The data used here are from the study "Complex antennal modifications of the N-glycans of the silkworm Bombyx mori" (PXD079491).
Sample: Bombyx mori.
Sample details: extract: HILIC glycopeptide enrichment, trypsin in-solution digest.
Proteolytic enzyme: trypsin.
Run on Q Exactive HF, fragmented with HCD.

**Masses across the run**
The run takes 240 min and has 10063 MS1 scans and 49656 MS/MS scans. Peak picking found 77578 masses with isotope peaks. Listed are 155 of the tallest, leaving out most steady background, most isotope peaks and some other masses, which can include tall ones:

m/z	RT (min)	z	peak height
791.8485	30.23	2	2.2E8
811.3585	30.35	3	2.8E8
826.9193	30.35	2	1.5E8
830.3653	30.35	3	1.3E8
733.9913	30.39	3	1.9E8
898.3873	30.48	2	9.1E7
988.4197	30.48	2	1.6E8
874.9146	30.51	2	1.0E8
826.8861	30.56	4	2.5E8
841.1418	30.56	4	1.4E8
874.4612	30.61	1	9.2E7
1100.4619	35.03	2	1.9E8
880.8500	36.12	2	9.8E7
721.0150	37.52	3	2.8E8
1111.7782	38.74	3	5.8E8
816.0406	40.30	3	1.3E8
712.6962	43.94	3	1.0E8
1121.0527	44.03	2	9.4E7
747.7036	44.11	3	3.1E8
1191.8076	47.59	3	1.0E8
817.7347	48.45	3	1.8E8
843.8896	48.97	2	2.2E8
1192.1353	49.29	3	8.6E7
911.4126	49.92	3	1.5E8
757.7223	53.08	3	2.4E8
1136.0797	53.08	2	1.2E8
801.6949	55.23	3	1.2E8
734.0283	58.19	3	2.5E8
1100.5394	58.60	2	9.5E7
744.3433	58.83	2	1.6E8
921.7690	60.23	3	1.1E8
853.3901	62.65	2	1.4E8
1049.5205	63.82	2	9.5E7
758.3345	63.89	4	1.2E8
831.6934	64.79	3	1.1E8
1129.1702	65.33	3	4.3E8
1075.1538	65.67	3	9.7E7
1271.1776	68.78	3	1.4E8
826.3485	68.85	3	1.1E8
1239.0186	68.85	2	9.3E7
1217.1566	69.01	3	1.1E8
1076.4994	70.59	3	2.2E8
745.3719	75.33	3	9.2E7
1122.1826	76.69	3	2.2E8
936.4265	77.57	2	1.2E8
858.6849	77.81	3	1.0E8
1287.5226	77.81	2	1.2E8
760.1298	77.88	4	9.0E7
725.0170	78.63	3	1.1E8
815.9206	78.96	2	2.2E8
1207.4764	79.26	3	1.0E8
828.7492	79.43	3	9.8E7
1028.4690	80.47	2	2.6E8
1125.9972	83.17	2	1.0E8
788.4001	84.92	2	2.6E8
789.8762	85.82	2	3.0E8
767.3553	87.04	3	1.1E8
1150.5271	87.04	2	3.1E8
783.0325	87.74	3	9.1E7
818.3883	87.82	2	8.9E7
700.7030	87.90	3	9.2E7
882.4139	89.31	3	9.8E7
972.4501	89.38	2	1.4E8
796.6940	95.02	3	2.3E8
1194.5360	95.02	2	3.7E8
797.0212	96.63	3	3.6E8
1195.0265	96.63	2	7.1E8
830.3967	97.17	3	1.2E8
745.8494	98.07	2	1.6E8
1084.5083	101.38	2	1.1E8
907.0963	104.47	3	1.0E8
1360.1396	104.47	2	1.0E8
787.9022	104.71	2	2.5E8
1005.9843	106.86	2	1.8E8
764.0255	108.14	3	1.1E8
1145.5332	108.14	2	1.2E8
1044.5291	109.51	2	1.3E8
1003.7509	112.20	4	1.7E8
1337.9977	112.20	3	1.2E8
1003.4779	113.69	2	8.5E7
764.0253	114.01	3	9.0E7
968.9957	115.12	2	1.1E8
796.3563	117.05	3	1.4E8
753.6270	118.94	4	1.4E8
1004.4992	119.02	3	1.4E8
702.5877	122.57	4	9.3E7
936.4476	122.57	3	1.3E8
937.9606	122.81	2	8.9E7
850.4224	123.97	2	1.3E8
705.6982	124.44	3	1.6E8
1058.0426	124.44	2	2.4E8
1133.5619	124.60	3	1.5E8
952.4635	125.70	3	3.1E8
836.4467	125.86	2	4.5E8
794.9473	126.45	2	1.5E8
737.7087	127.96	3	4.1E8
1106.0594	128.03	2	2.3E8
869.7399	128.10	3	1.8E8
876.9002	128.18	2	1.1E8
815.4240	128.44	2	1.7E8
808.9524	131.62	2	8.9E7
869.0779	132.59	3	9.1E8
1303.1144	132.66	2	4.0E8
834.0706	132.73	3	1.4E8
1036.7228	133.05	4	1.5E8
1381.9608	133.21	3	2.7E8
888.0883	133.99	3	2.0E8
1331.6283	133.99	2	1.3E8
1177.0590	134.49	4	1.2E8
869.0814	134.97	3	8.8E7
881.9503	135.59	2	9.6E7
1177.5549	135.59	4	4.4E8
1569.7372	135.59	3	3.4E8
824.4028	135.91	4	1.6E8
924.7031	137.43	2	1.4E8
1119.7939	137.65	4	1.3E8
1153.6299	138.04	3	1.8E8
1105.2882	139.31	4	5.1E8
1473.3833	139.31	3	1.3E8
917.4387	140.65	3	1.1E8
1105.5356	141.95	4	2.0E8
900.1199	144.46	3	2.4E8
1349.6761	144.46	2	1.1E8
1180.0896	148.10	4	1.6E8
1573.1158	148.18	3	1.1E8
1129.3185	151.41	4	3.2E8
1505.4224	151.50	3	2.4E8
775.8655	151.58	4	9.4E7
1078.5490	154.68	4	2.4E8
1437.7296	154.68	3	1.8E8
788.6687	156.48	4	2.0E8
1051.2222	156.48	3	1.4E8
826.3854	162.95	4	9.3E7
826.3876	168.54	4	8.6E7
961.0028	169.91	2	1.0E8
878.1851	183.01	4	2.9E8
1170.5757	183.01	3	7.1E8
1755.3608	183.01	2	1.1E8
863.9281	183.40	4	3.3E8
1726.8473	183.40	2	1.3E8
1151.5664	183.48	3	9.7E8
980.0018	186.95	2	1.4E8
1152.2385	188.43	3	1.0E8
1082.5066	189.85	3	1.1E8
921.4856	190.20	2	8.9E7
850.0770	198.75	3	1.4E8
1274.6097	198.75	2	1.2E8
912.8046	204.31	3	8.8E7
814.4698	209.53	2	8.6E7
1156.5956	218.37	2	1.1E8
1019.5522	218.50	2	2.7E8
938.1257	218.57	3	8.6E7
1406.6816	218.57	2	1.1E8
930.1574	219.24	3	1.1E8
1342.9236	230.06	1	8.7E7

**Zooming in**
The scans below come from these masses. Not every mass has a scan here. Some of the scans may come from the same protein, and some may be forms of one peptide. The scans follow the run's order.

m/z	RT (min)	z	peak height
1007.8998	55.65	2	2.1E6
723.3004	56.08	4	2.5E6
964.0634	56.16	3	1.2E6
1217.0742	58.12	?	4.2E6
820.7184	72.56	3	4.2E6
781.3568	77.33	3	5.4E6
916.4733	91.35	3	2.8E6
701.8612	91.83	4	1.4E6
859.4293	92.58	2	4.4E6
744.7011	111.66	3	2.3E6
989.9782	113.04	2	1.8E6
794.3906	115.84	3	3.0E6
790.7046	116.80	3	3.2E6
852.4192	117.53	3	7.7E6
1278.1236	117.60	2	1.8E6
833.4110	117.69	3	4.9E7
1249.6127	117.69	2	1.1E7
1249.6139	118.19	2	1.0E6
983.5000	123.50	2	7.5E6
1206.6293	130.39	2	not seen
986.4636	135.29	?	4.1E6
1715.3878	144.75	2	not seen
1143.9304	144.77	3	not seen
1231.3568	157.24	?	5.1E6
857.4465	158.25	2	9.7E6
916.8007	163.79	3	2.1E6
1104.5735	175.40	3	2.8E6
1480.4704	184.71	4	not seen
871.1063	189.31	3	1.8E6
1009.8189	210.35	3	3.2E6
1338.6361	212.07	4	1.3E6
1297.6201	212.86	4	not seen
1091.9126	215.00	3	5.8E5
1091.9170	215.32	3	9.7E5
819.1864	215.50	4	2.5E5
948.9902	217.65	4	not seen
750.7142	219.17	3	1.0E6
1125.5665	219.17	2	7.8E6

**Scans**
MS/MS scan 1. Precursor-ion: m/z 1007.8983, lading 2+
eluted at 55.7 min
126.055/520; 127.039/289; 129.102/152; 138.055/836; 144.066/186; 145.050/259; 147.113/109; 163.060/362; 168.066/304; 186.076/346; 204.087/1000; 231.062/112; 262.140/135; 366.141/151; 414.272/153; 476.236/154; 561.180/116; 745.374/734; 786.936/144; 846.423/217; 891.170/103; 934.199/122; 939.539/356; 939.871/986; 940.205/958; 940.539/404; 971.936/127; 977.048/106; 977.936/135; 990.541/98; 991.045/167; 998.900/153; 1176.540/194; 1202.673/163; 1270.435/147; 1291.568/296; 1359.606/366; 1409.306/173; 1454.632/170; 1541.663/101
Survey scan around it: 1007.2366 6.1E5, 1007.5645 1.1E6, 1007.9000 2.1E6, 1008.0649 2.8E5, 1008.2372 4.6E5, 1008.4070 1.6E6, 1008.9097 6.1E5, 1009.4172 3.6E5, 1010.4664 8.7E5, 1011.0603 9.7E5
Labelled peaks: 745.374 [y7], 1291.568 [y12], 846.423 [y8], 1176.540 [y11], 1454.632 [y13], 476.236 [y4], 998.900 [prec-H2O(2+)], 129.102 [y1-H2O], 1270.435 [b11], 262.140 [y2], 561.180 [b5], 231.062 [b2], 147.113 [y1], 1541.663 [y14]
First choice: DDENSYDSDQTPTADVDK (99%)

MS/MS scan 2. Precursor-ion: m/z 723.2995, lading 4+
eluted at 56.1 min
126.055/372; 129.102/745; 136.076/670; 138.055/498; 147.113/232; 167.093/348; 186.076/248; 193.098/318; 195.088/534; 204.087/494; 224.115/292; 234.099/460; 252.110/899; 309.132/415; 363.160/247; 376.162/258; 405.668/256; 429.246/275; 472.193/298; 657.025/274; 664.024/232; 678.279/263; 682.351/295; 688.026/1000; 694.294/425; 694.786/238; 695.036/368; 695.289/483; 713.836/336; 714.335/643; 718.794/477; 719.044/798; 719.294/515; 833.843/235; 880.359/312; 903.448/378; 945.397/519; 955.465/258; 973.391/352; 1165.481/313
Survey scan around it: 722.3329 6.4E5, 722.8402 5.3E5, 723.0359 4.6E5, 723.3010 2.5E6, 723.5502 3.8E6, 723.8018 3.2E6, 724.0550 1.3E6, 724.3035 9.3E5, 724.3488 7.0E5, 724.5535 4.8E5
Labelled peaks: 719.044 [prec-NH3(4+)], 129.102 [y1-H2O], 136.076 [Y immonium], 945.397 [y7], 719.294 [prec-NH3(4+) M+1], 718.794 [prec-H2O(4+)], 973.391 [b15(2+)], 1165.481 [b9-NH3], 363.160 [y5(2+)], 147.113 [y1]
First choice: TYRC(+57.02)VDC(+57.02)NLEYNNENGYYDHYK (25%)

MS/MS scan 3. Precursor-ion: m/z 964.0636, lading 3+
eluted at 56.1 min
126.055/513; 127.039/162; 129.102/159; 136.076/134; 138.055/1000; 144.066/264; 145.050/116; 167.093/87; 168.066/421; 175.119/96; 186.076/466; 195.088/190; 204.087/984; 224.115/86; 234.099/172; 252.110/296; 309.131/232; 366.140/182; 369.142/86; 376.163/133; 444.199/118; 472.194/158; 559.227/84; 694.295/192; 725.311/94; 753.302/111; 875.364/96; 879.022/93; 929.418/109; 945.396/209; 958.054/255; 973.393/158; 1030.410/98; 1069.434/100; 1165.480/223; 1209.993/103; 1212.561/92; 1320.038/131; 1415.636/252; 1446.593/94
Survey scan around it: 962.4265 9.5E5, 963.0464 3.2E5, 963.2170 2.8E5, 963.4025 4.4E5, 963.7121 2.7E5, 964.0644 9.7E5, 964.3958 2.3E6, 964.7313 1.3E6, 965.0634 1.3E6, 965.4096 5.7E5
Labelled peaks: 958.054 [prec-H2O(3+)], 1165.480 [b9-NH3], 945.396 [y7], 129.102 [y1-H2O], 973.393 [b15(2+)], 136.076 [Y immonium], 1069.434 [b8], 725.311 [y5]
First choice: TYRC(+57.02)VDC(+57.02)NLEYNNENGYYDHYK (55%)

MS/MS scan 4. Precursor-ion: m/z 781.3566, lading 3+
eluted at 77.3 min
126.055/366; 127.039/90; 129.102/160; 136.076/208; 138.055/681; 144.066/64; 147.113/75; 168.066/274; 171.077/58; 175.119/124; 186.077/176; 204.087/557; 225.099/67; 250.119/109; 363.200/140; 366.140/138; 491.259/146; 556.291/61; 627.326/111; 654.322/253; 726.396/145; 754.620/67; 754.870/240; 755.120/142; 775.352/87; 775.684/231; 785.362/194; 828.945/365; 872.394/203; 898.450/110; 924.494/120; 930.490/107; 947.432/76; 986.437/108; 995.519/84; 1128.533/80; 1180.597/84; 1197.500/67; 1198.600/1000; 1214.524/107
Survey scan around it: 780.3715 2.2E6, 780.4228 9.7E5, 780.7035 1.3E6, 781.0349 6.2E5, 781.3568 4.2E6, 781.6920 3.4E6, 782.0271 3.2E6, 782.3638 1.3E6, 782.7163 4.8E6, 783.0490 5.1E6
Labelled peaks: 654.322 [y5], 775.684 [prec-NH3(3+)], 136.076 [Y immonium], 872.394 [y7], 785.362 [y6], 129.102 [a2], 491.259 [y4], 726.396 [b7], 363.200 [y3], 175.119 [y1], 627.326 [b6], 898.450 [b9], 986.437 [y8], 1214.524 [y11], 775.352 [prec-H2O(3+)], 1128.533 [b11], 1197.500 [y11-NH3], 556.291 [b5]
First choice: GVVHYAVGDTEGGNNSMYQSTR (99%)

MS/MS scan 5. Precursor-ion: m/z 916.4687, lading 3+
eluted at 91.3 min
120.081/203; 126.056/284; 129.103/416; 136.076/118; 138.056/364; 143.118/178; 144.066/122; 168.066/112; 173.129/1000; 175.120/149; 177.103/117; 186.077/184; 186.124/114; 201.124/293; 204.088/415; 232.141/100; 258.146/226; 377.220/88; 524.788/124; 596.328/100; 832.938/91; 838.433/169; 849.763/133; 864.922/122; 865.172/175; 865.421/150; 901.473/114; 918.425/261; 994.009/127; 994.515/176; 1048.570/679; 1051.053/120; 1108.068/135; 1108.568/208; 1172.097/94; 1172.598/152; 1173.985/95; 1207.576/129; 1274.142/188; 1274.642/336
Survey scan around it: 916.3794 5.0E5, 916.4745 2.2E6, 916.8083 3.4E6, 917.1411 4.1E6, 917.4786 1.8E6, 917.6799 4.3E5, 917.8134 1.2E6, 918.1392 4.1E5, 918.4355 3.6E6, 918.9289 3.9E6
Labelled peaks: 173.129 [a2], 1048.570 [y10], 1274.642 [y24(2+) M+1], 201.124 [b2], 258.146 [b3], 1108.568 [y21(2+) M+1], 120.081 [F immonium], 1274.142 [y24(2+)], 994.515 [y19(2+) M+1], 838.433 [y8], 1172.598 [y22(2+) M+1], 175.120 [y1], 1108.068 [y21(2+)], 849.763 [y24(3+)], 994.009 [y19(2+)], 524.788 [y10(2+)], 186.124 [int. GK], 901.473 [y17(2+)], 596.328 [y6], 232.141 [y2], 1172.097 [y22(2+)], 832.938 [y16(2+)]
First choice: TVGFQDINAHAC(+57.02)VTGKPINQGGIHGR (90%)

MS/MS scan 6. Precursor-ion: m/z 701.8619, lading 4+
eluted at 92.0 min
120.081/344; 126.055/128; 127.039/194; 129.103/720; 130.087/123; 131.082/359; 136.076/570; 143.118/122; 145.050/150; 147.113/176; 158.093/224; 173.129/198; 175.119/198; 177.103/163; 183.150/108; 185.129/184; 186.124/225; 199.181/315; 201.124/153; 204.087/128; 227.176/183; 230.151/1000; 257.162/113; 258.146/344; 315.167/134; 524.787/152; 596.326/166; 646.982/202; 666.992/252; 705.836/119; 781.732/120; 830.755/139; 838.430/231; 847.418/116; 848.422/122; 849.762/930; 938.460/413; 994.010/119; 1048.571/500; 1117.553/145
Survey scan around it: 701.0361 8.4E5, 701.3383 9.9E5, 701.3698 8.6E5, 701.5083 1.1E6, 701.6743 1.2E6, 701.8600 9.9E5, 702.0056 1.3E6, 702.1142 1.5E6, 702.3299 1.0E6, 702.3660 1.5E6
Labelled peaks: no ion series assigned
First choice: no confident match

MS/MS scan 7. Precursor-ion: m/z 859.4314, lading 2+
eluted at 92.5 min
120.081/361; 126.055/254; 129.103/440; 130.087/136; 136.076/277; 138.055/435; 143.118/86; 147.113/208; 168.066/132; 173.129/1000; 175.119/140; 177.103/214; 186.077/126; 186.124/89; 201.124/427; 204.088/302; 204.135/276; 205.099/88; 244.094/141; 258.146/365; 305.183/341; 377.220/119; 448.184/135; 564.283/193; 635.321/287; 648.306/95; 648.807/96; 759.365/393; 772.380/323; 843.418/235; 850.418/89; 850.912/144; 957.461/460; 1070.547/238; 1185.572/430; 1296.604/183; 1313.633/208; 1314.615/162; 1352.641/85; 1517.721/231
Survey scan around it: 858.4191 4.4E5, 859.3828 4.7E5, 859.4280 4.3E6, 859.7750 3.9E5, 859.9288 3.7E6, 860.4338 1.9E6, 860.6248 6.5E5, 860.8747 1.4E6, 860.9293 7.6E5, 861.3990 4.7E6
Against scan 5, the neutral mass is about 1029.54 Da lighter. Shared peaks include scan 5's b2 and b3. Shifted by that mass, divided by the ion's charge: that scan's y24(2+) to 759.365 (y14(2+) here).
Labelled peaks: 173.129 [a2], 957.461 [y9], 129.103 [y1-H2O], 1185.572 [y11], 201.124 [b2], 759.365 [y14(2+)], 258.146 [b3], 120.081 [F immonium], 305.183 [y3], 772.380 [y7], 635.321 [y6], 204.135 [y2], 1070.547 [y10], 843.418 [y8], 1517.721 [y14], 177.103 [int. GF-CO], 1313.633 [y12], 147.113 [y1], 564.283 [y5], 850.912 [prec-NH3(2+)], 244.094 [int. QD], 130.087 [y1-NH3], 448.184 [int. GFQD], 648.807 [y12-NH3(2+)], 648.306 [b6], 186.124 [y2-H2O], 850.418 [prec-H2O(2+)], 205.099 [int. GF]
First choice: TVGFQDINAHAC(+57.02)VTGK (99%)

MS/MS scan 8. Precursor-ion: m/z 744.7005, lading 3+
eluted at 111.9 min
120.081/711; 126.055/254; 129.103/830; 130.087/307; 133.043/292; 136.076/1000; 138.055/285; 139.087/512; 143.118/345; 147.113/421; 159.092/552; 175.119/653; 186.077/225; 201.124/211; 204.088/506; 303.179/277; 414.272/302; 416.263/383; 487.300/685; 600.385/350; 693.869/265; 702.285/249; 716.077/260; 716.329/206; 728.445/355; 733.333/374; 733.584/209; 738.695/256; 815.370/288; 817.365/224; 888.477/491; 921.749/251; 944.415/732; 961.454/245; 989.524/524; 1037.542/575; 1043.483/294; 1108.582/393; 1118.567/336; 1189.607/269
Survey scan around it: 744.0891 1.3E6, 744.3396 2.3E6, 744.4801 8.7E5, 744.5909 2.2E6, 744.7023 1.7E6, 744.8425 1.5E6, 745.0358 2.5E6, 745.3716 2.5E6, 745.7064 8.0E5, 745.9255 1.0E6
Labelled peaks: 136.076 [Y immonium], 944.415 [b8], 487.300 [y4], 175.119 [y1], 989.524 [y8], 888.477 [y7], 416.263 [y3], 728.445 [y6], 600.385 [y5], 1118.567 [y9], 1043.483 [b9], 133.043 [C(cam) immonium], 815.370 [b7], 303.179 [y2], 1189.607 [y10], 738.695 [prec-H2O(3+)], 702.285 [b6]
First choice: YQHDSAIEVAETC(+57.02)QIALQR (99%)

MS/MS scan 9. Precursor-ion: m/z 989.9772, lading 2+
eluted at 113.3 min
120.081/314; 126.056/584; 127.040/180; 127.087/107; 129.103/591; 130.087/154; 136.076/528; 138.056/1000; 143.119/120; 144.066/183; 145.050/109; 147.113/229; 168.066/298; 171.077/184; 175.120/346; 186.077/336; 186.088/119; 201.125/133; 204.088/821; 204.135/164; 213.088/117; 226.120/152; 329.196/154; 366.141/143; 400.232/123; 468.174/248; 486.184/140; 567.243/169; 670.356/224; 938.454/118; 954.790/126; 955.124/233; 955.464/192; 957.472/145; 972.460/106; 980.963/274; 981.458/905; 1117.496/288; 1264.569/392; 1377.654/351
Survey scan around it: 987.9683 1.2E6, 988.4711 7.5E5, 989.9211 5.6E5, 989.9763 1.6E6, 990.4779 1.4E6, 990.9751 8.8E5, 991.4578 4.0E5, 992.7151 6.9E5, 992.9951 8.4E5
Labelled peaks: 981.458 [prec-NH3(2+)], 129.103 [y1-H2O], 1264.569 [y11], 1377.654 [y12], 120.081 [F immonium], 1117.496 [y10], 980.963 [prec-H2O(2+)], 147.113 [y1], 670.356 [y6], 204.135 [y2], 130.087 [y1-NH3], 957.472 [y9], 486.184 [b5-NH3], 186.088 [b2]
First choice: QGSETVLFC(+57.02)ATDHSLEGK (90%)

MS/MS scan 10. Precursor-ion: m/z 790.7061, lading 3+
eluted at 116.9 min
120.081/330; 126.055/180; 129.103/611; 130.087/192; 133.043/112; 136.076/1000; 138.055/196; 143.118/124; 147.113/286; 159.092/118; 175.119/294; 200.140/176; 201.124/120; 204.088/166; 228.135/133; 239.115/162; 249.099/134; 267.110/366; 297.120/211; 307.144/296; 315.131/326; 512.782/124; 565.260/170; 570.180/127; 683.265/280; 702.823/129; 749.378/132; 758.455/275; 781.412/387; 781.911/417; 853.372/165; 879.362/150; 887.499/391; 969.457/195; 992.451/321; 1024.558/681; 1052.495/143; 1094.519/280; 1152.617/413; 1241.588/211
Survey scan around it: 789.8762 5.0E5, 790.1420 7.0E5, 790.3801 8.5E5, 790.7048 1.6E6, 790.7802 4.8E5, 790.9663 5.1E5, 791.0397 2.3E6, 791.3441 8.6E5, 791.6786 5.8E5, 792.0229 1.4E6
Labelled peaks: 136.076 [Y immonium], 129.103 [y1-H2O], 267.110 [b2], 120.081 [F immonium], 992.451 [b8], 307.144 [y2], 147.113 [y1], 1094.519 [y11], 1241.588 [y12], 130.087 [y1-NH3], 565.260 [b9(2+)], 853.372 [y8], 239.115 [a2], 879.362 [b7], 1052.495 [y19(2+)], 249.099 [b2-H2O], 702.823 [b12(2+)], 201.124 [int. LS], 133.043 [C(cam) immonium]
First choice: HEYNYTALHFGALSGSSEVC(+57.02)K (90%)

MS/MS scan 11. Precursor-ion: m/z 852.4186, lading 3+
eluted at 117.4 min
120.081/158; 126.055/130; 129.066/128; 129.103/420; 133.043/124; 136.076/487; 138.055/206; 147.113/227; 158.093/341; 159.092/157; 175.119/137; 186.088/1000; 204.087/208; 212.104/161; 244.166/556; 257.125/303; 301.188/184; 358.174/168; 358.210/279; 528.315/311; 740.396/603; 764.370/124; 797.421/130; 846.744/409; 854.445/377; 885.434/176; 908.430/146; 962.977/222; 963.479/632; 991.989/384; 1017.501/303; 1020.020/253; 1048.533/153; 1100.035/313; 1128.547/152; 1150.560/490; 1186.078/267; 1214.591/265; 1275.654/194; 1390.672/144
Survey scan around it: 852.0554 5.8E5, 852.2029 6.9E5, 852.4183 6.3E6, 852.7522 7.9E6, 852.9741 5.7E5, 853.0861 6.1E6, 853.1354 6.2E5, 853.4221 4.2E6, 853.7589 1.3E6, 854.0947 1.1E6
Labelled peaks: 186.088 [b2], 740.396 [y7], 244.166 [y2], 136.076 [Y immonium], 129.103 [y1-H2O], 846.744 [prec-NH3(3+)], 854.445 [y8], 158.093 [a2], 528.315 [y5], 1017.501 [y9], 257.125 [b3], 358.210 [y3], 147.113 [y1], 962.977 [y18(2+)], 358.174 [b4], 212.104 [int. NP], 908.430 [b17(2+)], 129.066 [b1], 133.043 [C(cam) immonium]
First choice: (+57.02)-AGATC(+57.02)IGVIEHDGSIYNPDGINPK (85%)

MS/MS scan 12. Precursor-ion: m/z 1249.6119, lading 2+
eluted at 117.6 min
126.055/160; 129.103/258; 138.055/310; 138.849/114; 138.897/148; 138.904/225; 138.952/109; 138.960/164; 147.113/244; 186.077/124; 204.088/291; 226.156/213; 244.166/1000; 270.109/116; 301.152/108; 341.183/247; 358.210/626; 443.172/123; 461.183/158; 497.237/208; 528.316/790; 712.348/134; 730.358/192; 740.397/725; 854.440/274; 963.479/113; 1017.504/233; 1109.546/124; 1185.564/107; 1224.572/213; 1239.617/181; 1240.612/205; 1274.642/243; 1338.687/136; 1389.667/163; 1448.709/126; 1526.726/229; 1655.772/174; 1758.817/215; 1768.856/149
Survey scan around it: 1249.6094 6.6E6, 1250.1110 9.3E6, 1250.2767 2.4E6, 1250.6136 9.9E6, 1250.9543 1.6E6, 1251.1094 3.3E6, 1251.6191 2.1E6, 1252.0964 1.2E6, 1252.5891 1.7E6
Compared with scan 11, the neutral mass is about 57.02 Da lighter. Recurring here: that scan's y1, y2, y3, y5, y7, y8 and y9. Moved by the same mass: that scan's b4 to 301.152.
Labelled peaks: 244.166 [y2], 528.316 [y5], 740.397 [y7], 358.210 [y3], 854.440 [y8], 129.103 [y1-H2O], 341.183 [y3-NH3], 147.113 [y1], 1274.642 [y12], 1017.504 [y9], 1526.726 [y14], 1758.817 [b17], 1224.572 [b12], 226.156 [y2-H2O], 497.237 [int. PDGIN], 1240.612 [prec-H2O(2+)], 730.358 [b8], 1655.772 [y15], 1389.667 [y13], 461.183 [b5], 1768.856 [y16], 712.348 [b8-H2O], 1109.546 [b11], 443.172 [b5-H2O], 270.109 [int. PDG], 301.152 [b4]
First choice: AGATC(+57.02)IGVIEHDGSIYNPDGINPK (99%)

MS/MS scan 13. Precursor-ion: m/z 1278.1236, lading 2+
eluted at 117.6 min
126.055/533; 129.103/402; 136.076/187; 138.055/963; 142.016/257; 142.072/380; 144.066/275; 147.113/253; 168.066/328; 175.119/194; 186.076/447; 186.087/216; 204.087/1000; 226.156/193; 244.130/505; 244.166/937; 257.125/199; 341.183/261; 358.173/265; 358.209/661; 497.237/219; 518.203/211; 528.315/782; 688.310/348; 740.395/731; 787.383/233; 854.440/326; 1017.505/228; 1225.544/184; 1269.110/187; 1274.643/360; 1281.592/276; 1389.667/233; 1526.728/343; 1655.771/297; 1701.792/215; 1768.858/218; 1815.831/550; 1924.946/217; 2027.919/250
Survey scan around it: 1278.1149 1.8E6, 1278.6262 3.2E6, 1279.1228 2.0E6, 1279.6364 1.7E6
Labelled peaks: 244.166 [y2], 528.315 [y5], 740.395 [y7], 358.209 [y3], 1815.831 [b17], 129.103 [y1-H2O], 1274.643 [y12], 688.310 [b7], 1526.728 [y14], 854.440 [y8], 1655.771 [y15], 1281.592 [b12], 358.173 [b4], 341.183 [y3-NH3], 147.113 [y1], 2027.919 [b19], 787.383 [b8], 1389.667 [y13], 1017.505 [y9], 497.237 [int. PDGIN], 1768.858 [y16], 1924.946 [y18], 186.087 [b2], 1701.792 [b16], 518.203 [b5], 257.125 [b3], 226.156 [y2-H2O], 1269.110 [prec-H2O(2+)], 136.076 [Y immonium]
First choice: (+57.02)-AGATC(+57.02)IGVIEHDGSIYNPDGINPK (35%)

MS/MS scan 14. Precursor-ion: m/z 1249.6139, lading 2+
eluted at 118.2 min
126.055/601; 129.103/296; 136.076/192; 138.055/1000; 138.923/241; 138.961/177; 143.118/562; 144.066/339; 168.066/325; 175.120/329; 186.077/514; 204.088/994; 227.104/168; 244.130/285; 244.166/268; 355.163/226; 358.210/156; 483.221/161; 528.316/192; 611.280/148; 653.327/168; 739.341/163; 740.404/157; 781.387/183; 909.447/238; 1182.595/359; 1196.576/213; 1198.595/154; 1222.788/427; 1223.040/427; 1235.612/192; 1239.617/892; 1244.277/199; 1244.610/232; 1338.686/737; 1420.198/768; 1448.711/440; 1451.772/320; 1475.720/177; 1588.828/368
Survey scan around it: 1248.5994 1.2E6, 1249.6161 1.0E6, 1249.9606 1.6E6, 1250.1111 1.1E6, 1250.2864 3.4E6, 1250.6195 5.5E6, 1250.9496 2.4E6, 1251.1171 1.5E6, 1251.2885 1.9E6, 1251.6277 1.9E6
The same precursor as scan 12. Shared peaks include that scan's y2, y3, y5 and y7.
Labelled peaks: 129.103 [y1-H2O], 244.166 [y2], 528.316 [y5], 136.076 [Y immonium], 740.404 [y7], 358.210 [y3]
First choice: AGATC(+57.02)IGVIEHDGSIYNPDGINPK (60%)

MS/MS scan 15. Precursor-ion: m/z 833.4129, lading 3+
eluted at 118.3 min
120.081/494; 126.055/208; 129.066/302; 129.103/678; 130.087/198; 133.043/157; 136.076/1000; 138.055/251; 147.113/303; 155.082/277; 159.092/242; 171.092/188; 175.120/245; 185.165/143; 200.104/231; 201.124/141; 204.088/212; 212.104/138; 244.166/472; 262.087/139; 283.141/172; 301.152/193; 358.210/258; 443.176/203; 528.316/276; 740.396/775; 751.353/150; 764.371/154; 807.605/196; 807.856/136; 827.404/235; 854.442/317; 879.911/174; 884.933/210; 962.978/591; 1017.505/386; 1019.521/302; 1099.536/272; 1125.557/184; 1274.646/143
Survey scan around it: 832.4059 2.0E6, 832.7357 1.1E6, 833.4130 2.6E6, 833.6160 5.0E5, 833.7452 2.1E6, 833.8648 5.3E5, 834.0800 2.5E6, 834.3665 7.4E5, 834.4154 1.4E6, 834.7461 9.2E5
Same neutral mass as scan 12, in a different charge state. Recurring here: scan 12's y1, y2, y3, y5, y7, y8, y9 and y12.
Labelled peaks: 136.076 [Y immonium], 740.396 [y7], 129.103 [y1-H2O], 962.978 [y18(2+)], 244.166 [y2], 1017.505 [y9], 854.442 [y8], 147.113 [y1], 129.066 [b2], 1019.521 [y19(2+)], 528.316 [y5], 1099.536 [y20(2+)], 358.210 [y3], 827.404 [prec-H2O(3+)], 200.104 [b3], 884.933 [y16(2+)], 443.176 [b5-H2O], 130.087 [y1-NH3], 301.152 [b4], 879.911 [b17(2+)], 283.141 [b4-H2O], 133.043 [C(cam) immonium], 1274.646 [y12], 201.124 [int. SI], 262.087 [int. TC(+57.02)], 212.104 [int. NP]
First choice: AGATC(+57.02)IGVIEHDGSIYNPDGINPK (99%)

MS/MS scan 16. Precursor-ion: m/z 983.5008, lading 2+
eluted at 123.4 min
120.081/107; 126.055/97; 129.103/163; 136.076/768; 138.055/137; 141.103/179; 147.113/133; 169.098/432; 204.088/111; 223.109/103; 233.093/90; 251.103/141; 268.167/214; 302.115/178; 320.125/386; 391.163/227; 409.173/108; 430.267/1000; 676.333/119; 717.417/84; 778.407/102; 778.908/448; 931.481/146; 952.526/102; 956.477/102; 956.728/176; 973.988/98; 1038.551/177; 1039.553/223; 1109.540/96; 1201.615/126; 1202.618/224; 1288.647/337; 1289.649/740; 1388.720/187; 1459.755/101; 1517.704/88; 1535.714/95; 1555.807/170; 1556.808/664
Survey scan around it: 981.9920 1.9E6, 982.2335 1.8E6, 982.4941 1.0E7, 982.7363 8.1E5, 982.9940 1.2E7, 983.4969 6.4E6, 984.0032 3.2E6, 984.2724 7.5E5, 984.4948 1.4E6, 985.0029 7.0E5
Labelled peaks: 430.267 [y4], 136.076 [Y immonium], 1289.649 [y12 M+1], 1556.808 [y15 M+1], 778.908 [y15(2+) M+1], 169.098 [int. AP], 320.125 [b3-H2O], 1288.647 [y12], 391.163 [b4-H2O], 1202.618 [y11 M+1], 1039.553 [y10 M+1], 268.167 [int. PAV], 141.103 [int. AP-CO], 1038.551 [y10], 1555.807 [y15], 129.103 [y1-H2O], 251.103 [b2], 147.113 [y1], 1201.615 [y11], 676.333 [b7], 409.173 [b4], 120.081 [F immonium], 223.109 [a2], 778.407 [y15(2+)], 233.093 [b2-H2O], 717.417 [y7]
First choice: YSSAPAVSYSSFTSVPSVK selected as M+2 (90%)

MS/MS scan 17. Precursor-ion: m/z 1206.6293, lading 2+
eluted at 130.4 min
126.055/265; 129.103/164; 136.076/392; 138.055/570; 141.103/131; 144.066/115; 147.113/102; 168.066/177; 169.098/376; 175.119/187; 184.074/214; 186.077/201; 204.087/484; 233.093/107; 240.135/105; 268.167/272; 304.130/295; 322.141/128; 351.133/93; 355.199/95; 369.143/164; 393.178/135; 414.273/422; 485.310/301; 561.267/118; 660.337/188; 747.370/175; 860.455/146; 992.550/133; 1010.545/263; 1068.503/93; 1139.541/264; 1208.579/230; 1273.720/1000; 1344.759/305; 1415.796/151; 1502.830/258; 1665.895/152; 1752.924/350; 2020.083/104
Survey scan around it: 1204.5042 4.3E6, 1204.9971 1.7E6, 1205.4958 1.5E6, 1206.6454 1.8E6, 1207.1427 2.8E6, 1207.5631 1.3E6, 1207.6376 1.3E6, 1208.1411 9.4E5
Labelled peaks: 1273.720 [y13], 414.273 [y4], 136.076 [Y immonium], 169.098 [int. AP], 1752.924 [y18], 1344.759 [y14], 485.310 [y5], 304.130 [b3-H2O], 268.167 [int. PAV], 1139.541 [b12], 1010.545 [y21(2+)], 1502.830 [y16], 660.337 [b7], 747.370 [b8], 129.103 [y1-H2O], 1665.895 [y17], 1415.796 [y15], 393.178 [b4], 992.550 [y10], 141.103 [int. AP-CO], 322.141 [b3], 561.267 [b6], 233.093 [b2-H2O], 240.135 [int. AAP], 2020.083 [y21], 147.113 [y1], 355.199 [int. PAVS], 1068.503 [b11]
First choice: YSAAPAVSYSAAPALSYSAVAPAVK (99%)

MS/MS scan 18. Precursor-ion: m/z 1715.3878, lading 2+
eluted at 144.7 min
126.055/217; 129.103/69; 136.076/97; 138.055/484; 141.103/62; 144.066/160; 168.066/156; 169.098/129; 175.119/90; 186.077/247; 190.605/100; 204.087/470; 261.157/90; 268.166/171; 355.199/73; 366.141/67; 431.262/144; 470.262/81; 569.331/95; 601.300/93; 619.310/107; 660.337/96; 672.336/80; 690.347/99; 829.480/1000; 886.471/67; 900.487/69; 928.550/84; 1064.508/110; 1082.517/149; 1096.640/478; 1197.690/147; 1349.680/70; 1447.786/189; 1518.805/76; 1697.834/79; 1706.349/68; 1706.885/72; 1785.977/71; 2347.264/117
Labelled peaks: 829.480 [y8], 1096.640 [y11], 1447.786 [y14], 268.166 [int. PAV], 1082.517 [b11], 1197.690 [y12], 431.262 [y4], 169.098 [int. AP], 2347.264 [y23], 1064.508 [b11-H2O], 619.310 [int. PAVSYT], 136.076 [Y immonium], 660.337 [b7], 569.331 [int. PTTVAV], 261.157 [y2], 928.550 [y9], 470.262 [int. PTTVA], 1518.805 [y30(2+)], 355.199 [int. PAVS], 1785.977 [y18], 129.103 [y1-H2O], 141.103 [int. AP-CO]
First choice: YSAAPAVSYTAPISYTAPAVSYTPAVPTTVAVNK selected as M+1 (90%)

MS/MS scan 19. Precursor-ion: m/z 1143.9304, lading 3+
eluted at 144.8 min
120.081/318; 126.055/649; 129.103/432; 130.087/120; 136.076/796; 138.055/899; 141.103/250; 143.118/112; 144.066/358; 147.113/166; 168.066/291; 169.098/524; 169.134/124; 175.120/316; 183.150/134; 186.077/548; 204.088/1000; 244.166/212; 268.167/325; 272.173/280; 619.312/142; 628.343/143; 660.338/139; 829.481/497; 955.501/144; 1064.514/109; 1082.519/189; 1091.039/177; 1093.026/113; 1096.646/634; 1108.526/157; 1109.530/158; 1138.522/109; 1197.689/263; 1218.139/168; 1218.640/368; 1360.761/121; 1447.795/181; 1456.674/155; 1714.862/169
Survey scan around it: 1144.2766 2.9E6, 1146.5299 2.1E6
Labelled peaks: 136.076 [Y immonium], 1096.646 [y11], 829.481 [y8], 129.103 [y1-H2O], 268.167 [int. PAV], 1197.689 [y12], 1082.519 [b11], 1447.795 [y14], 147.113 [y1], 619.312 [int. PAVSYT], 660.338 [b7], 1360.761 [y13], 130.087 [y1-NH3], 1064.514 [b11-H2O]
First choice: YSAAPAVSYTAPISYTAPAVSYTPAVPTTVAVNK selected as M+1 (90%)

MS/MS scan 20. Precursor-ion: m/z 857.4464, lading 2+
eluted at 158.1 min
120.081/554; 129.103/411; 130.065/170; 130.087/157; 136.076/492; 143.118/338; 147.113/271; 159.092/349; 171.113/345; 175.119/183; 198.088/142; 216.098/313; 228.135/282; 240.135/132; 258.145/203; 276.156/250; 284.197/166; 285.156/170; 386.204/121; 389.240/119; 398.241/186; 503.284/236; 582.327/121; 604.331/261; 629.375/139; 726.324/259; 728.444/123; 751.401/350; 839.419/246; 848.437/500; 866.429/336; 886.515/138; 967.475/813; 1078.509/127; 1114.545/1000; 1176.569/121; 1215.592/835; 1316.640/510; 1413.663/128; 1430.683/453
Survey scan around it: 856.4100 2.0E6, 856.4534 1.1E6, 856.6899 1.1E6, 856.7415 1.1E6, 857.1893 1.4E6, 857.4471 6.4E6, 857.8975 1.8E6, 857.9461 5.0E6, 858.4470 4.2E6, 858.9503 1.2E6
Labelled peaks: 1114.545 [y9], 1215.592 [y10], 967.475 [y8], 120.081 [F immonium], 1316.640 [y11], 1430.683 [y12], 129.103 [y1-H2O], 751.401 [y6], 171.113 [b2], 143.118 [a2], 866.429 [y7], 216.098 [int. NT], 228.135 [int. IN], 147.113 [y1], 604.331 [y5], 276.156 [y2], 503.284 [y4], 258.145 [y2-H2O], 398.241 [b4], 285.156 [int. GIN], 284.197 [b3], 130.087 [y1-NH3], 198.088 [int. NT-H2O], 1413.663 [y12-NH3], 386.204 [int. GINT], 582.327 [b6-H2O], 389.240 [y3]
First choice: LGINTTFTDFTNIEK (99%)

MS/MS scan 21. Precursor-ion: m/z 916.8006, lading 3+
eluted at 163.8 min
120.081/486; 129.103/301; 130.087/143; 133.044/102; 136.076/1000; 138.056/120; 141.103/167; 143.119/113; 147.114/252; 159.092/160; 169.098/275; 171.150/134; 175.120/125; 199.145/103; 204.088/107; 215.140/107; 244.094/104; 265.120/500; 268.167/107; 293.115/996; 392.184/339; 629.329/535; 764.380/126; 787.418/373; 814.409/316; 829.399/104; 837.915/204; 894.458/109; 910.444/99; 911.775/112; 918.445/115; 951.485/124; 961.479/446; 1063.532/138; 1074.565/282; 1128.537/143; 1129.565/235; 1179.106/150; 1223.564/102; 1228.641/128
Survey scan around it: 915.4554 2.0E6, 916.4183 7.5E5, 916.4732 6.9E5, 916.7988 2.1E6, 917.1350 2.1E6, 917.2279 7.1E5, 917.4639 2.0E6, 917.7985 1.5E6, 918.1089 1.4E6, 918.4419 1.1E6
Labelled peaks: 136.076 [Y immonium], 293.115 [b2], 629.329 [y6], 265.120 [a2], 120.081 [F immonium], 961.479 [y9], 392.184 [b3], 814.409 [y8], 129.103 [y1-H2O], 1074.565 [y10], 147.114 [y1], 1129.565 [y20(2+)], 837.915 [b14(2+)], 1179.106 [y21(2+)], 130.087 [y1-NH3], 171.150 [int. VV-CO], 1228.641 [y22(2+)], 951.485 [y17(2+)], 894.458 [b15(2+)], 244.094 [int. NE], 199.145 [int. VV]
First choice: YEVVNELFTSHQNIIFGQPENAAK (90%)

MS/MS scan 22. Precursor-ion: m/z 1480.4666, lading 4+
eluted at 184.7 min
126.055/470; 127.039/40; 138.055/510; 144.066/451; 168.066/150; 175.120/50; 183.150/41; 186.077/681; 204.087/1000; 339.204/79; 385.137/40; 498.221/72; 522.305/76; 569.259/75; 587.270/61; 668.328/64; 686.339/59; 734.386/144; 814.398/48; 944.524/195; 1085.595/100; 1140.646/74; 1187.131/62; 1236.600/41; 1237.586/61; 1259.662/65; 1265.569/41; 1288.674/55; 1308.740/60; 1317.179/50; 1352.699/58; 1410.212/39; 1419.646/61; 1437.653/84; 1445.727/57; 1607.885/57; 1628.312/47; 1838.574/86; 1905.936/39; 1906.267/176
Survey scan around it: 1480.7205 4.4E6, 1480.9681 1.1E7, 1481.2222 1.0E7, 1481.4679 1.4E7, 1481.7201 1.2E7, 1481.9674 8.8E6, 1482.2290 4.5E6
Labelled peaks: no ion series assigned
First choice: no reliable match

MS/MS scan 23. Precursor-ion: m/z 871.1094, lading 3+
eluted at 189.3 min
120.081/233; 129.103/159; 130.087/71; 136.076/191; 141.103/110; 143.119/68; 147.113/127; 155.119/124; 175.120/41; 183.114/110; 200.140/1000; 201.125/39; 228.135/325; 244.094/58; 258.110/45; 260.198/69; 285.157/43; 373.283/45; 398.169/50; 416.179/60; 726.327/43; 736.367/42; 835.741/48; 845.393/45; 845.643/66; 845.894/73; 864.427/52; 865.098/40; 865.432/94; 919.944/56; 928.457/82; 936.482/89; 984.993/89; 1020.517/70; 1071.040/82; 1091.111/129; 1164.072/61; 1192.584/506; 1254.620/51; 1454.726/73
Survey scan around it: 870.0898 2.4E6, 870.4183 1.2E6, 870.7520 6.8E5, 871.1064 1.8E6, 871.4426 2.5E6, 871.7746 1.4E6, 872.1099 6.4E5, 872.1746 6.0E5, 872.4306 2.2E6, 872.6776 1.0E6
Labelled peaks: 200.140 [a2], 1192.584 [y21(2+)], 228.135 [b2], 120.081 [F immonium], 129.103 [y1-H2O], 147.113 [y1], 183.114 [int. IS-H2O], 865.432 [prec-NH3(3+)], 984.993 [y16(2+)], 928.457 [y15(2+)], 1071.040 [y18(2+)], 1454.726 [y12], 130.087 [y1-NH3], 1020.517 [y17(2+)], 260.198 [y2], 1164.072 [y20(2+)], 244.094 [int. GGE], 919.944 [y15-NH3(2+)], 864.427 [y14(2+)], 373.283 [y3], 285.157 [b3], 865.098 [prec-H2O(3+)], 201.125 [int. IS]
First choice: NIGGETAIQC(+57.02)ISEC(+57.02)FKDESVLLK (99%)

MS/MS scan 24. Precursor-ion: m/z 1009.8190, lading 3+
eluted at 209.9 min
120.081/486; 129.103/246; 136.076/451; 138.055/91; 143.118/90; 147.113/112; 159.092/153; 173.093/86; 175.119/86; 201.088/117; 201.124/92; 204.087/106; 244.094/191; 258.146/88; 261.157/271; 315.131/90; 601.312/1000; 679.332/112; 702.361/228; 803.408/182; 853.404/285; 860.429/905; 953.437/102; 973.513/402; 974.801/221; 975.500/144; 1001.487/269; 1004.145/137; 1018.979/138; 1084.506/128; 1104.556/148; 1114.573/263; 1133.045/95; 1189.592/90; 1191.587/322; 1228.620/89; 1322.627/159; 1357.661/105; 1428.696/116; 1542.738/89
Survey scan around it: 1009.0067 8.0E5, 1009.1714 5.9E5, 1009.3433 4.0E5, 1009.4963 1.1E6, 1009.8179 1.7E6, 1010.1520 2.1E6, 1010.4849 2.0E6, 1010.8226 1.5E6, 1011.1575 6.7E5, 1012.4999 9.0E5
Labelled peaks: 601.312 [y6], 860.429 [y9], 120.081 [F immonium], 136.076 [Y immonium], 973.513 [y10], 1191.587 [y12], 853.404 [b15(2+)], 261.157 [y3], 1001.487 [b9], 1114.573 [b10], 129.103 [a2], 702.361 [y7], 244.094 [int. EN], 803.408 [y8], 1322.627 [y13], 159.092 [W immonium], 1104.556 [y11], 1004.145 [prec-NH3(3+)], 1084.506 [b19(2+)], 201.088 [int. EA], 1428.696 [b13], 147.113 [y1], 679.332 [b12(2+)], 1357.661 [b12], 953.437 [b17-H2O(2+)], 315.131 [int. NEA], 1542.738 [b14], 1228.620 [b11], 173.093 [int. EA-CO]
First choice: GVFHGLENFINEANYMSMIGTTPGWGGK (99%)

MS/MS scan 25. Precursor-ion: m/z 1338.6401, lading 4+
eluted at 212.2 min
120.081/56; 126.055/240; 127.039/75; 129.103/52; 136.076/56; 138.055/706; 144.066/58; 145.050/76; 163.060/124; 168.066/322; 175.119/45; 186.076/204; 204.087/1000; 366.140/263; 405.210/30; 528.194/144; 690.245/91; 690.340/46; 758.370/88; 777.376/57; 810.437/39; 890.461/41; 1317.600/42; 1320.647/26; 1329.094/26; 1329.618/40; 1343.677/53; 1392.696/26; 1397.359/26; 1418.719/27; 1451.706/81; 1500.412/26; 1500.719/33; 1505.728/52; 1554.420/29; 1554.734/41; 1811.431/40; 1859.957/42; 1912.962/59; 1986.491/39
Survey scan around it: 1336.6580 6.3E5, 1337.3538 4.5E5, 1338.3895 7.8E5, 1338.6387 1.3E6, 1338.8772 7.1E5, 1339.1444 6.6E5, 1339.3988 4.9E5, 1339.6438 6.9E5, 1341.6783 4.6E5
Labelled peaks: 204.087 [oxonium HexNAc], 138.055 [oxonium HexNAc fragment], 168.066 [oxonium HexNAc-2H2O], 366.140 [oxonium HexHexNAc], 186.076 [oxonium HexNAc-H2O], 528.194 [oxonium Hex2HexNAc], 1912.962 [Y2(2+)], 144.066 [oxonium HexNAc fragment], 777.376 [y7], 120.081 [F immonium], 690.340 [y6], 175.119 [y1], 1859.957 [y17], 890.461 [y8], 1811.431 [Y1(2+)], 405.210 [y3]
First choice: NLTAIENFNSTLQLPHTFSLSSILSGLDTER, glycosylated (about 1931 Da of glycan, composition uncertain), taking the precursor as the M+2 isotope peak (90%)

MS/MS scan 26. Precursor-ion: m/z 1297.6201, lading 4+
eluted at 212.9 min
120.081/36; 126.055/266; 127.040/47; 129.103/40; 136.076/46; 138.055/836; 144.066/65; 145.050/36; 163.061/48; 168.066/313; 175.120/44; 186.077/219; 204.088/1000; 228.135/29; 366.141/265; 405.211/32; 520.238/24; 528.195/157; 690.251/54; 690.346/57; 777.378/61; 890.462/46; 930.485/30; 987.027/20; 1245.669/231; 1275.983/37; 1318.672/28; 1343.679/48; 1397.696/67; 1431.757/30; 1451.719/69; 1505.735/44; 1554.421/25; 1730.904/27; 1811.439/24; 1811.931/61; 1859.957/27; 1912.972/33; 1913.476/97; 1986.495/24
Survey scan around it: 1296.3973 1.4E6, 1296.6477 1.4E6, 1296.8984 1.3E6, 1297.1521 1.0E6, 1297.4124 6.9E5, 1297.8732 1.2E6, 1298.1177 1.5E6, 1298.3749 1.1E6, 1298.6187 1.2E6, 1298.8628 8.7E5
Labelled peaks: 204.088 [oxonium HexNAc], 138.055 [oxonium HexNAc fragment], 168.066 [oxonium HexNAc-2H2O], 366.141 [oxonium HexHexNAc], 186.077 [oxonium HexNAc-H2O], 528.195 [oxonium Hex2HexNAc], 1913.476 [Y2(2+) M+1], 144.066 [oxonium HexNAc fragment], 1811.931 [Y1(2+) M+1], 777.378 [y7], 690.346 [y6], 890.462 [y8], 175.120 [y1], 120.081 [F immonium], 1912.972 [Y2(2+)], 405.211 [y3], 930.485 [y17(2+)], 228.135 [b2], 1318.672 [b12], 1859.957 [y17], 520.238 [y4], 1811.439 [Y1(2+)], 987.027 [y18(2+)]
First choice: NLTAIENFNSTLQLPHTFSLSSILSGLDTER plus an N-glycan near 1769 Da; its composition is open (90%)

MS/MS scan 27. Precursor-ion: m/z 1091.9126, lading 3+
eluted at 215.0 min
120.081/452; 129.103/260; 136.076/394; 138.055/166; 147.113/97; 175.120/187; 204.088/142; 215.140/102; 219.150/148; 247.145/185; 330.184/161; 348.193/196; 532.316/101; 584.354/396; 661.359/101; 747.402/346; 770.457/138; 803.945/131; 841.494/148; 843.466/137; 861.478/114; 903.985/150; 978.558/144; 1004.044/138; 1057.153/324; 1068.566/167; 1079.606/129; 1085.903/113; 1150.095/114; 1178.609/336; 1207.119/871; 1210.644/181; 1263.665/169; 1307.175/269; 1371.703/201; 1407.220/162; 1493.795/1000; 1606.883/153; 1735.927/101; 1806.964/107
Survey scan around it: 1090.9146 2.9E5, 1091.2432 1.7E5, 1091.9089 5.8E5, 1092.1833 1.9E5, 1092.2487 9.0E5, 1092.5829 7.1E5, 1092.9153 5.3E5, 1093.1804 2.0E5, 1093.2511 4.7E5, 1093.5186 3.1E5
Labelled peaks: 1493.795 [y14], 1207.119 [y23(2+)], 120.081 [F immonium], 584.354 [y5], 136.076 [Y immonium], 747.402 [y14(2+)], 1178.609 [y22(2+)], 1307.175 [y25(2+)], 1371.703 [y26(2+)], 348.193 [b3], 175.120 [y1], 247.145 [b2], 1210.644 [y11], 1263.665 [y24(2+)], 1068.566 [y20(2+)], 1407.220 [y27(2+)], 330.184 [b3-H2O], 1606.883 [y15], 903.985 [y17(2+)], 219.150 [a2], 841.494 [y8], 978.558 [y9], 770.457 [y7], 1004.044 [y19(2+)], 843.466 [b8-H2O], 803.945 [y15(2+)], 1079.606 [y10], 861.478 [b8], 1150.095 [y21(2+)], 1085.903 [prec-H2O(3+)], 1806.964 [y17], 215.140 [int. TL], 661.359 [b6], 532.316 [b5], 1735.927 [y16]
First choice: VFTLAESLGGYESLAELPSVMTHASVPALQR (99%)

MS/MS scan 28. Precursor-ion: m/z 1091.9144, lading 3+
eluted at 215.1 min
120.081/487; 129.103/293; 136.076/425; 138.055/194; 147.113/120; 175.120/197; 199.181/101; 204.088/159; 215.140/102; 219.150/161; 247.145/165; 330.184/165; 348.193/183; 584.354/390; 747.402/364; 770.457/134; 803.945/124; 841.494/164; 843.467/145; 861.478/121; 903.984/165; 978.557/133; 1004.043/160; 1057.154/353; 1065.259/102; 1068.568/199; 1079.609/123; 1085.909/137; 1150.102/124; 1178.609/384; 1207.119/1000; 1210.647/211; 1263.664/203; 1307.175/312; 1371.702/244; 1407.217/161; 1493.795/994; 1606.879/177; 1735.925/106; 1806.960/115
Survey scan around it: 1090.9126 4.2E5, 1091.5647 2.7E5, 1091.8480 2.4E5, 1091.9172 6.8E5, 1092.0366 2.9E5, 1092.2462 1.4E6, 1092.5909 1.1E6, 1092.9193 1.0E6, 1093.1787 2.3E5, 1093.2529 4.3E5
The same precursor as scan 27 and at about the same time. The peaks in common include that scan's y20(2+), y21(2+), y22(2+), y23(2+), y24(2+), y25(2+), y26(2+) and y27(2+).
Labelled peaks: 1207.119 [y23(2+)], 1493.795 [y14], 120.081 [F immonium], 136.076 [Y immonium], 584.354 [y5], 1178.609 [y22(2+)], 747.402 [y14(2+)], 1307.175 [y25(2+)], 1371.702 [y26(2+)], 1210.647 [y11], 1263.664 [y24(2+)], 1068.568 [y20(2+)], 175.120 [y1], 348.193 [b3], 1606.879 [y15], 903.984 [y17(2+)], 330.184 [b3-H2O], 247.145 [b2], 841.494 [y8], 219.150 [a2], 1407.217 [y27(2+)], 1004.043 [y19(2+)], 843.467 [b8-H2O], 1085.909 [prec-H2O(3+)], 770.457 [y7], 978.557 [y9], 1150.102 [y21(2+)], 803.945 [y15(2+)], 1079.609 [y10], 861.478 [b8], 1806.960 [y17], 1735.925 [y16], 215.140 [int. TL]
First choice: VFTLAESLGGYESLAELPSVMTHASVPALQR (99%)

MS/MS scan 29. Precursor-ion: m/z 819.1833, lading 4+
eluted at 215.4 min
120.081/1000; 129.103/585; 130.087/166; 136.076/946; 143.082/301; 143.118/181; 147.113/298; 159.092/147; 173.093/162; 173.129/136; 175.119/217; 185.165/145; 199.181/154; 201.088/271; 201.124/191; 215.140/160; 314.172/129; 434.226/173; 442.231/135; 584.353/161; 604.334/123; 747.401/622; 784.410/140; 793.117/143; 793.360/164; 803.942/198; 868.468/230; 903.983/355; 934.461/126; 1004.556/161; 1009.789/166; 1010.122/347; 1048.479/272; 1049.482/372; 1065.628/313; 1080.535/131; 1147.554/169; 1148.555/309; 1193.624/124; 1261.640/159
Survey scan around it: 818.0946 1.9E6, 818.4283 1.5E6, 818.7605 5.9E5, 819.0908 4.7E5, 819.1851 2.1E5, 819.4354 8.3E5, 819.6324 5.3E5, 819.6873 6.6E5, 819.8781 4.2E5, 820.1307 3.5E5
Same neutral mass as scan 27, in a different charge state and at about the same time. The peaks in common include that scan's y1, y5, y14(2+), y15(2+) and y17(2+).
Labelled peaks: 120.081 [F immonium], 136.076 [Y immonium], 747.401 [y14(2+)], 903.983 [y17(2+)], 868.468 [y16(2+)], 175.119 [y1], 803.942 [y15(2+)], 584.353 [y5], 1193.624 [y11-NH3]
First choice: VFTLAESLGGYESLAELPSVMTHASVPALQR (60%)
Likely interfering peptide: AELAC(+57.02)VYSALILVDDDVAVTGEK [z=3] - 147.113 [y1], 201.088 [b2], 314.172 [b3], 434.226 [y4], 604.334 [y6], 1048.479 [y10], 1147.554 [y11]

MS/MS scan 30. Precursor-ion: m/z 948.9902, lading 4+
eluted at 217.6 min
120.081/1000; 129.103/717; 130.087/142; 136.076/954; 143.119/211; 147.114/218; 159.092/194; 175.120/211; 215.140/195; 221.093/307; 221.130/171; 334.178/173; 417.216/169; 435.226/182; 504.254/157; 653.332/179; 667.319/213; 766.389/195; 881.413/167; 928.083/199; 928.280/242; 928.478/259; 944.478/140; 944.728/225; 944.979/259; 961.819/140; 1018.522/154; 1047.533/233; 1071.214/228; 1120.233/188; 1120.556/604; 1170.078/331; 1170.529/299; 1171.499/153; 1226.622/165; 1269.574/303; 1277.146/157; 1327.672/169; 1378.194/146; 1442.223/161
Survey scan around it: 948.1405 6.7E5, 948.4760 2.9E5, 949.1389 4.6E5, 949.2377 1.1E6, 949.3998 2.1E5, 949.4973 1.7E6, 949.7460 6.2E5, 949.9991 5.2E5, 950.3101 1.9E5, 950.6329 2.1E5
Labelled peaks: 120.081 [F immonium], 136.076 [Y immonium], 1170.078 [y22(2+)], 221.093 [b2], 1269.574 [y12], 944.979 [prec-NH3(4+) M+1], 1047.533 [y31(3+)], 1071.214 [y32(3+)], 944.728 [prec-NH3(4+)], 667.319 [y6], 175.120 [y1], 766.389 [y7], 215.140 [int. LT], 1120.233 [y33(3+)], 435.226 [b4], 653.332 [b6], 334.178 [b3], 417.216 [b4-H2O], 1327.672 [y25(2+)], 881.413 [y8], 1226.622 [y23(2+)], 1442.223 [y28(2+)], 504.254 [y5], 1277.146 [y24(2+)], 1018.522 [y30(3+)], 1378.194 [y26(2+)], 944.478 [prec-H2O(4+)], 961.819 [y28(3+)]
First choice: YGLTFASGLGATTTLVALLNHGDHIVSSDDVYGGTNR (99%)

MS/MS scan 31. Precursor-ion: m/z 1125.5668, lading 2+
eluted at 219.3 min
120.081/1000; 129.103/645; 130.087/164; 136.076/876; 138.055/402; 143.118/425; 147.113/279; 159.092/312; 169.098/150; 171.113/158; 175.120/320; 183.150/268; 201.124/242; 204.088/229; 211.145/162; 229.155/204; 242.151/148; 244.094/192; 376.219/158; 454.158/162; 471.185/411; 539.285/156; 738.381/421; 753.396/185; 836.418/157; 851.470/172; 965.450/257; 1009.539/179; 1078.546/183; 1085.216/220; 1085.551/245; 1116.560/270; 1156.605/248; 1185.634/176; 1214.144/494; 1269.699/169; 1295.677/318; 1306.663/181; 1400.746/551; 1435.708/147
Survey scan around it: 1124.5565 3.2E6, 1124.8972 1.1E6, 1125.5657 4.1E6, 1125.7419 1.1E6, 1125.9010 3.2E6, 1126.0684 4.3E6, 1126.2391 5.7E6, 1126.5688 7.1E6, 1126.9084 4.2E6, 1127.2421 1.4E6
Labelled peaks: 120.081 [F immonium], 129.103 [y1-H2O], 147.113 [y1], 1116.560 [prec-H2O(2+)], 201.124 [b2], 1078.546 [y9], 1306.663 [y11], 130.087 [y1-NH3], 836.418 [y7], 1435.708 [y12]
First choice: LSVGLEDTEDLIEDLDQAFK (90%)

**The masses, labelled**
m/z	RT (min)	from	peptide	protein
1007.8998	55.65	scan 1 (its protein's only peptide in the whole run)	DDENSYDSDQTPTADVDK	EH domain-binding protein 1 (A0A8R2R7R6) (rests on one peptide)
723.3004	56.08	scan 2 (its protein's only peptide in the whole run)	TYRC(+57.02)VDC(+57.02)NLEYNNENGYYDHYK (only a guess)	Uncharacterized protein (A0A8R2M651), if the peptide is right (rests on one peptide)
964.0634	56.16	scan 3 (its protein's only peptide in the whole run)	TYRC(+57.02)VDC(+57.02)NLEYNNENGYYDHYK (uncertain)	Uncharacterized protein (A0A8R2M651), if the peptide is right (rests on one peptide)
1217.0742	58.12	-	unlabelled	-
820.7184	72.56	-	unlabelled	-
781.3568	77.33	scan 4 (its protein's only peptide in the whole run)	GVVHYAVGDTEGGNNSMYQSTR	Uncharacterized protein (A0A8R2R0R9) (rests on one peptide)
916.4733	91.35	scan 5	TVGFQDINAHAC(+57.02)VTGKPINQGGIHGR	glutamate dehydrogenase [NAD(P)(+)] (Q2F5R4)
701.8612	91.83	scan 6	unlabelled	-
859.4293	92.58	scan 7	TVGFQDINAHAC(+57.02)VTGK	glutamate dehydrogenase [NAD(P)(+)] (Q2F5R4)
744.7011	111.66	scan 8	YQHDSAIEVAETC(+57.02)QIALQR	Deoxyhypusine hydroxylase (B5TJK7)
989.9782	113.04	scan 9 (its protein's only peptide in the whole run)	QGSETVLFC(+57.02)ATDHSLEGK	Restnol dehydrogenase (A0A8R1WI85) (rests on one peptide)
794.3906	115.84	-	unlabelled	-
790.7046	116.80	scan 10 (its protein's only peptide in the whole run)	HEYNYTALHFGALSGSSEVC(+57.02)K	MYND-type domain-containing protein (A0A8R1WK10) (rests on one peptide)
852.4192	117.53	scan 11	(+57.02)-AGATC(+57.02)IGVIEHDGSIYNPDGINPK	glutamate dehydrogenase [NAD(P)(+)] (Q2F5R4)
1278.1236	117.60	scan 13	(+57.02)-AGATC(+57.02)IGVIEHDGSIYNPDGINPK (only a guess)	glutamate dehydrogenase [NAD(P)(+)] (Q2F5R4), if the peptide is right
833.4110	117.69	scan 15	AGATC(+57.02)IGVIEHDGSIYNPDGINPK	glutamate dehydrogenase [NAD(P)(+)] (Q2F5R4)
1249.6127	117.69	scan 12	AGATC(+57.02)IGVIEHDGSIYNPDGINPK	glutamate dehydrogenase [NAD(P)(+)] (Q2F5R4)
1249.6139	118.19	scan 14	AGATC(+57.02)IGVIEHDGSIYNPDGINPK (uncertain)	glutamate dehydrogenase [NAD(P)(+)] (Q2F5R4), if the peptide is right
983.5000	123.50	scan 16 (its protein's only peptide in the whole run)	YSSAPAVSYSSFTSVPSVK selected as M+2	BmorCPG4 (rests on one peptide)
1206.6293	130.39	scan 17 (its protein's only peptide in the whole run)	YSAAPAVSYSAAPALSYSAVAPAVK	BmorCPG4 (rests on one peptide)
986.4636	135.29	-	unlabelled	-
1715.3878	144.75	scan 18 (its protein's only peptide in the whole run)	YSAAPAVSYTAPISYTAPAVSYTPAVPTTVAVNK selected as M+1	BmorCPG4 (rests on one peptide)
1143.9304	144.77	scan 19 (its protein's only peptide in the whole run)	YSAAPAVSYTAPISYTAPAVSYTPAVPTTVAVNK selected as M+1	BmorCPG4 (rests on one peptide)
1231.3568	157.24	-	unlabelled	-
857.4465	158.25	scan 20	LGINTTFTDFTNIEK	cystathionine gamma-lyase (Q2F6B7)
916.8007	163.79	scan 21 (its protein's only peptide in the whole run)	YEVVNELFTSHQNIIFGQPENAAK	Large ribosomal subunit protein uL10m (A0A8R2LTA9) (rests on one peptide)
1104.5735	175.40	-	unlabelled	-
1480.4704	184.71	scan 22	unlabelled	-
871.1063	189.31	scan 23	NIGGETAIQC(+57.02)ISEC(+57.02)FKDESVLLK	Deoxyhypusine hydroxylase (B5TJK7)
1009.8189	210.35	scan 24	GVFHGLENFINEANYMSMIGTTPGWGGK	glutamate dehydrogenase [NAD(P)(+)] (Q2F5R4)
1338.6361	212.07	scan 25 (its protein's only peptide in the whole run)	NLTAIENFNSTLQLPHTFSLSSILSGLDTER, glycosylated (about 1931 Da of glycan, composition uncertain), taking the precursor as the M+2 isotope peak	Alpha-carbonic anhydrase domain-containing protein (A0A8R2AKQ6) (rests on one peptide)
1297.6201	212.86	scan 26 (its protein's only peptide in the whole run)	NLTAIENFNSTLQLPHTFSLSSILSGLDTER plus an N-glycan near 1769 Da; its composition is open	Alpha-carbonic anhydrase domain-containing protein (A0A8R2AKQ6) (rests on one peptide)
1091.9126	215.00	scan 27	VFTLAESLGGYESLAELPSVMTHASVPALQR	cystathionine gamma-lyase (Q2F6B7)
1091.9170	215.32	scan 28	VFTLAESLGGYESLAELPSVMTHASVPALQR	cystathionine gamma-lyase (Q2F6B7)
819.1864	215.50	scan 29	VFTLAESLGGYESLAELPSVMTHASVPALQR (uncertain)	cystathionine gamma-lyase (Q2F6B7), if the peptide is right
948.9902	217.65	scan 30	YGLTFASGLGATTTLVALLNHGDHIVSSDDVYGGTNR	cystathionine gamma-lyase (Q2F6B7)
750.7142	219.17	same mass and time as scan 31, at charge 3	LSVGLEDTEDLIEDLDQAFK	cystathionine gamma-lyase (Q2F6B7)
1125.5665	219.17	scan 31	LSVGLEDTEDLIEDLDQAFK	cystathionine gamma-lyase (Q2F6B7)

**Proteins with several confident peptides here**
- Scans 5, 7, 11, 12, 15 and 24: 4 peptides of glutamate dehydrogenase [NAD(P)(+)] (692939, Q2F5R4). These scans cover residues 239-264, 271-298 and 319-342 of its 554 residues. Scans 13 and 14 may belong here too.
- Scans 8 and 23: 2 peptides of Deoxyhypusine hydroxylase (100188970, B5TJK7). These scans cover residues 35-57 and 112-130 of its 304 residues.
- Scans 16, 17, 18 and 19: 3 peptides of Putative cuticle protein (BmorCPG4, C0H6D1). These scans cover residues 152-170, 195-219 and 245-278 of its 409 residues.
- Scans 20, 27, 28, 30 and 31: 4 peptides of cystathionine gamma-lyase (692801, Q2F6B7). These scans cover residues 78-114, 123-137, 329-359 and 371-390 of its 393 residues. Scan 29 may belong here too.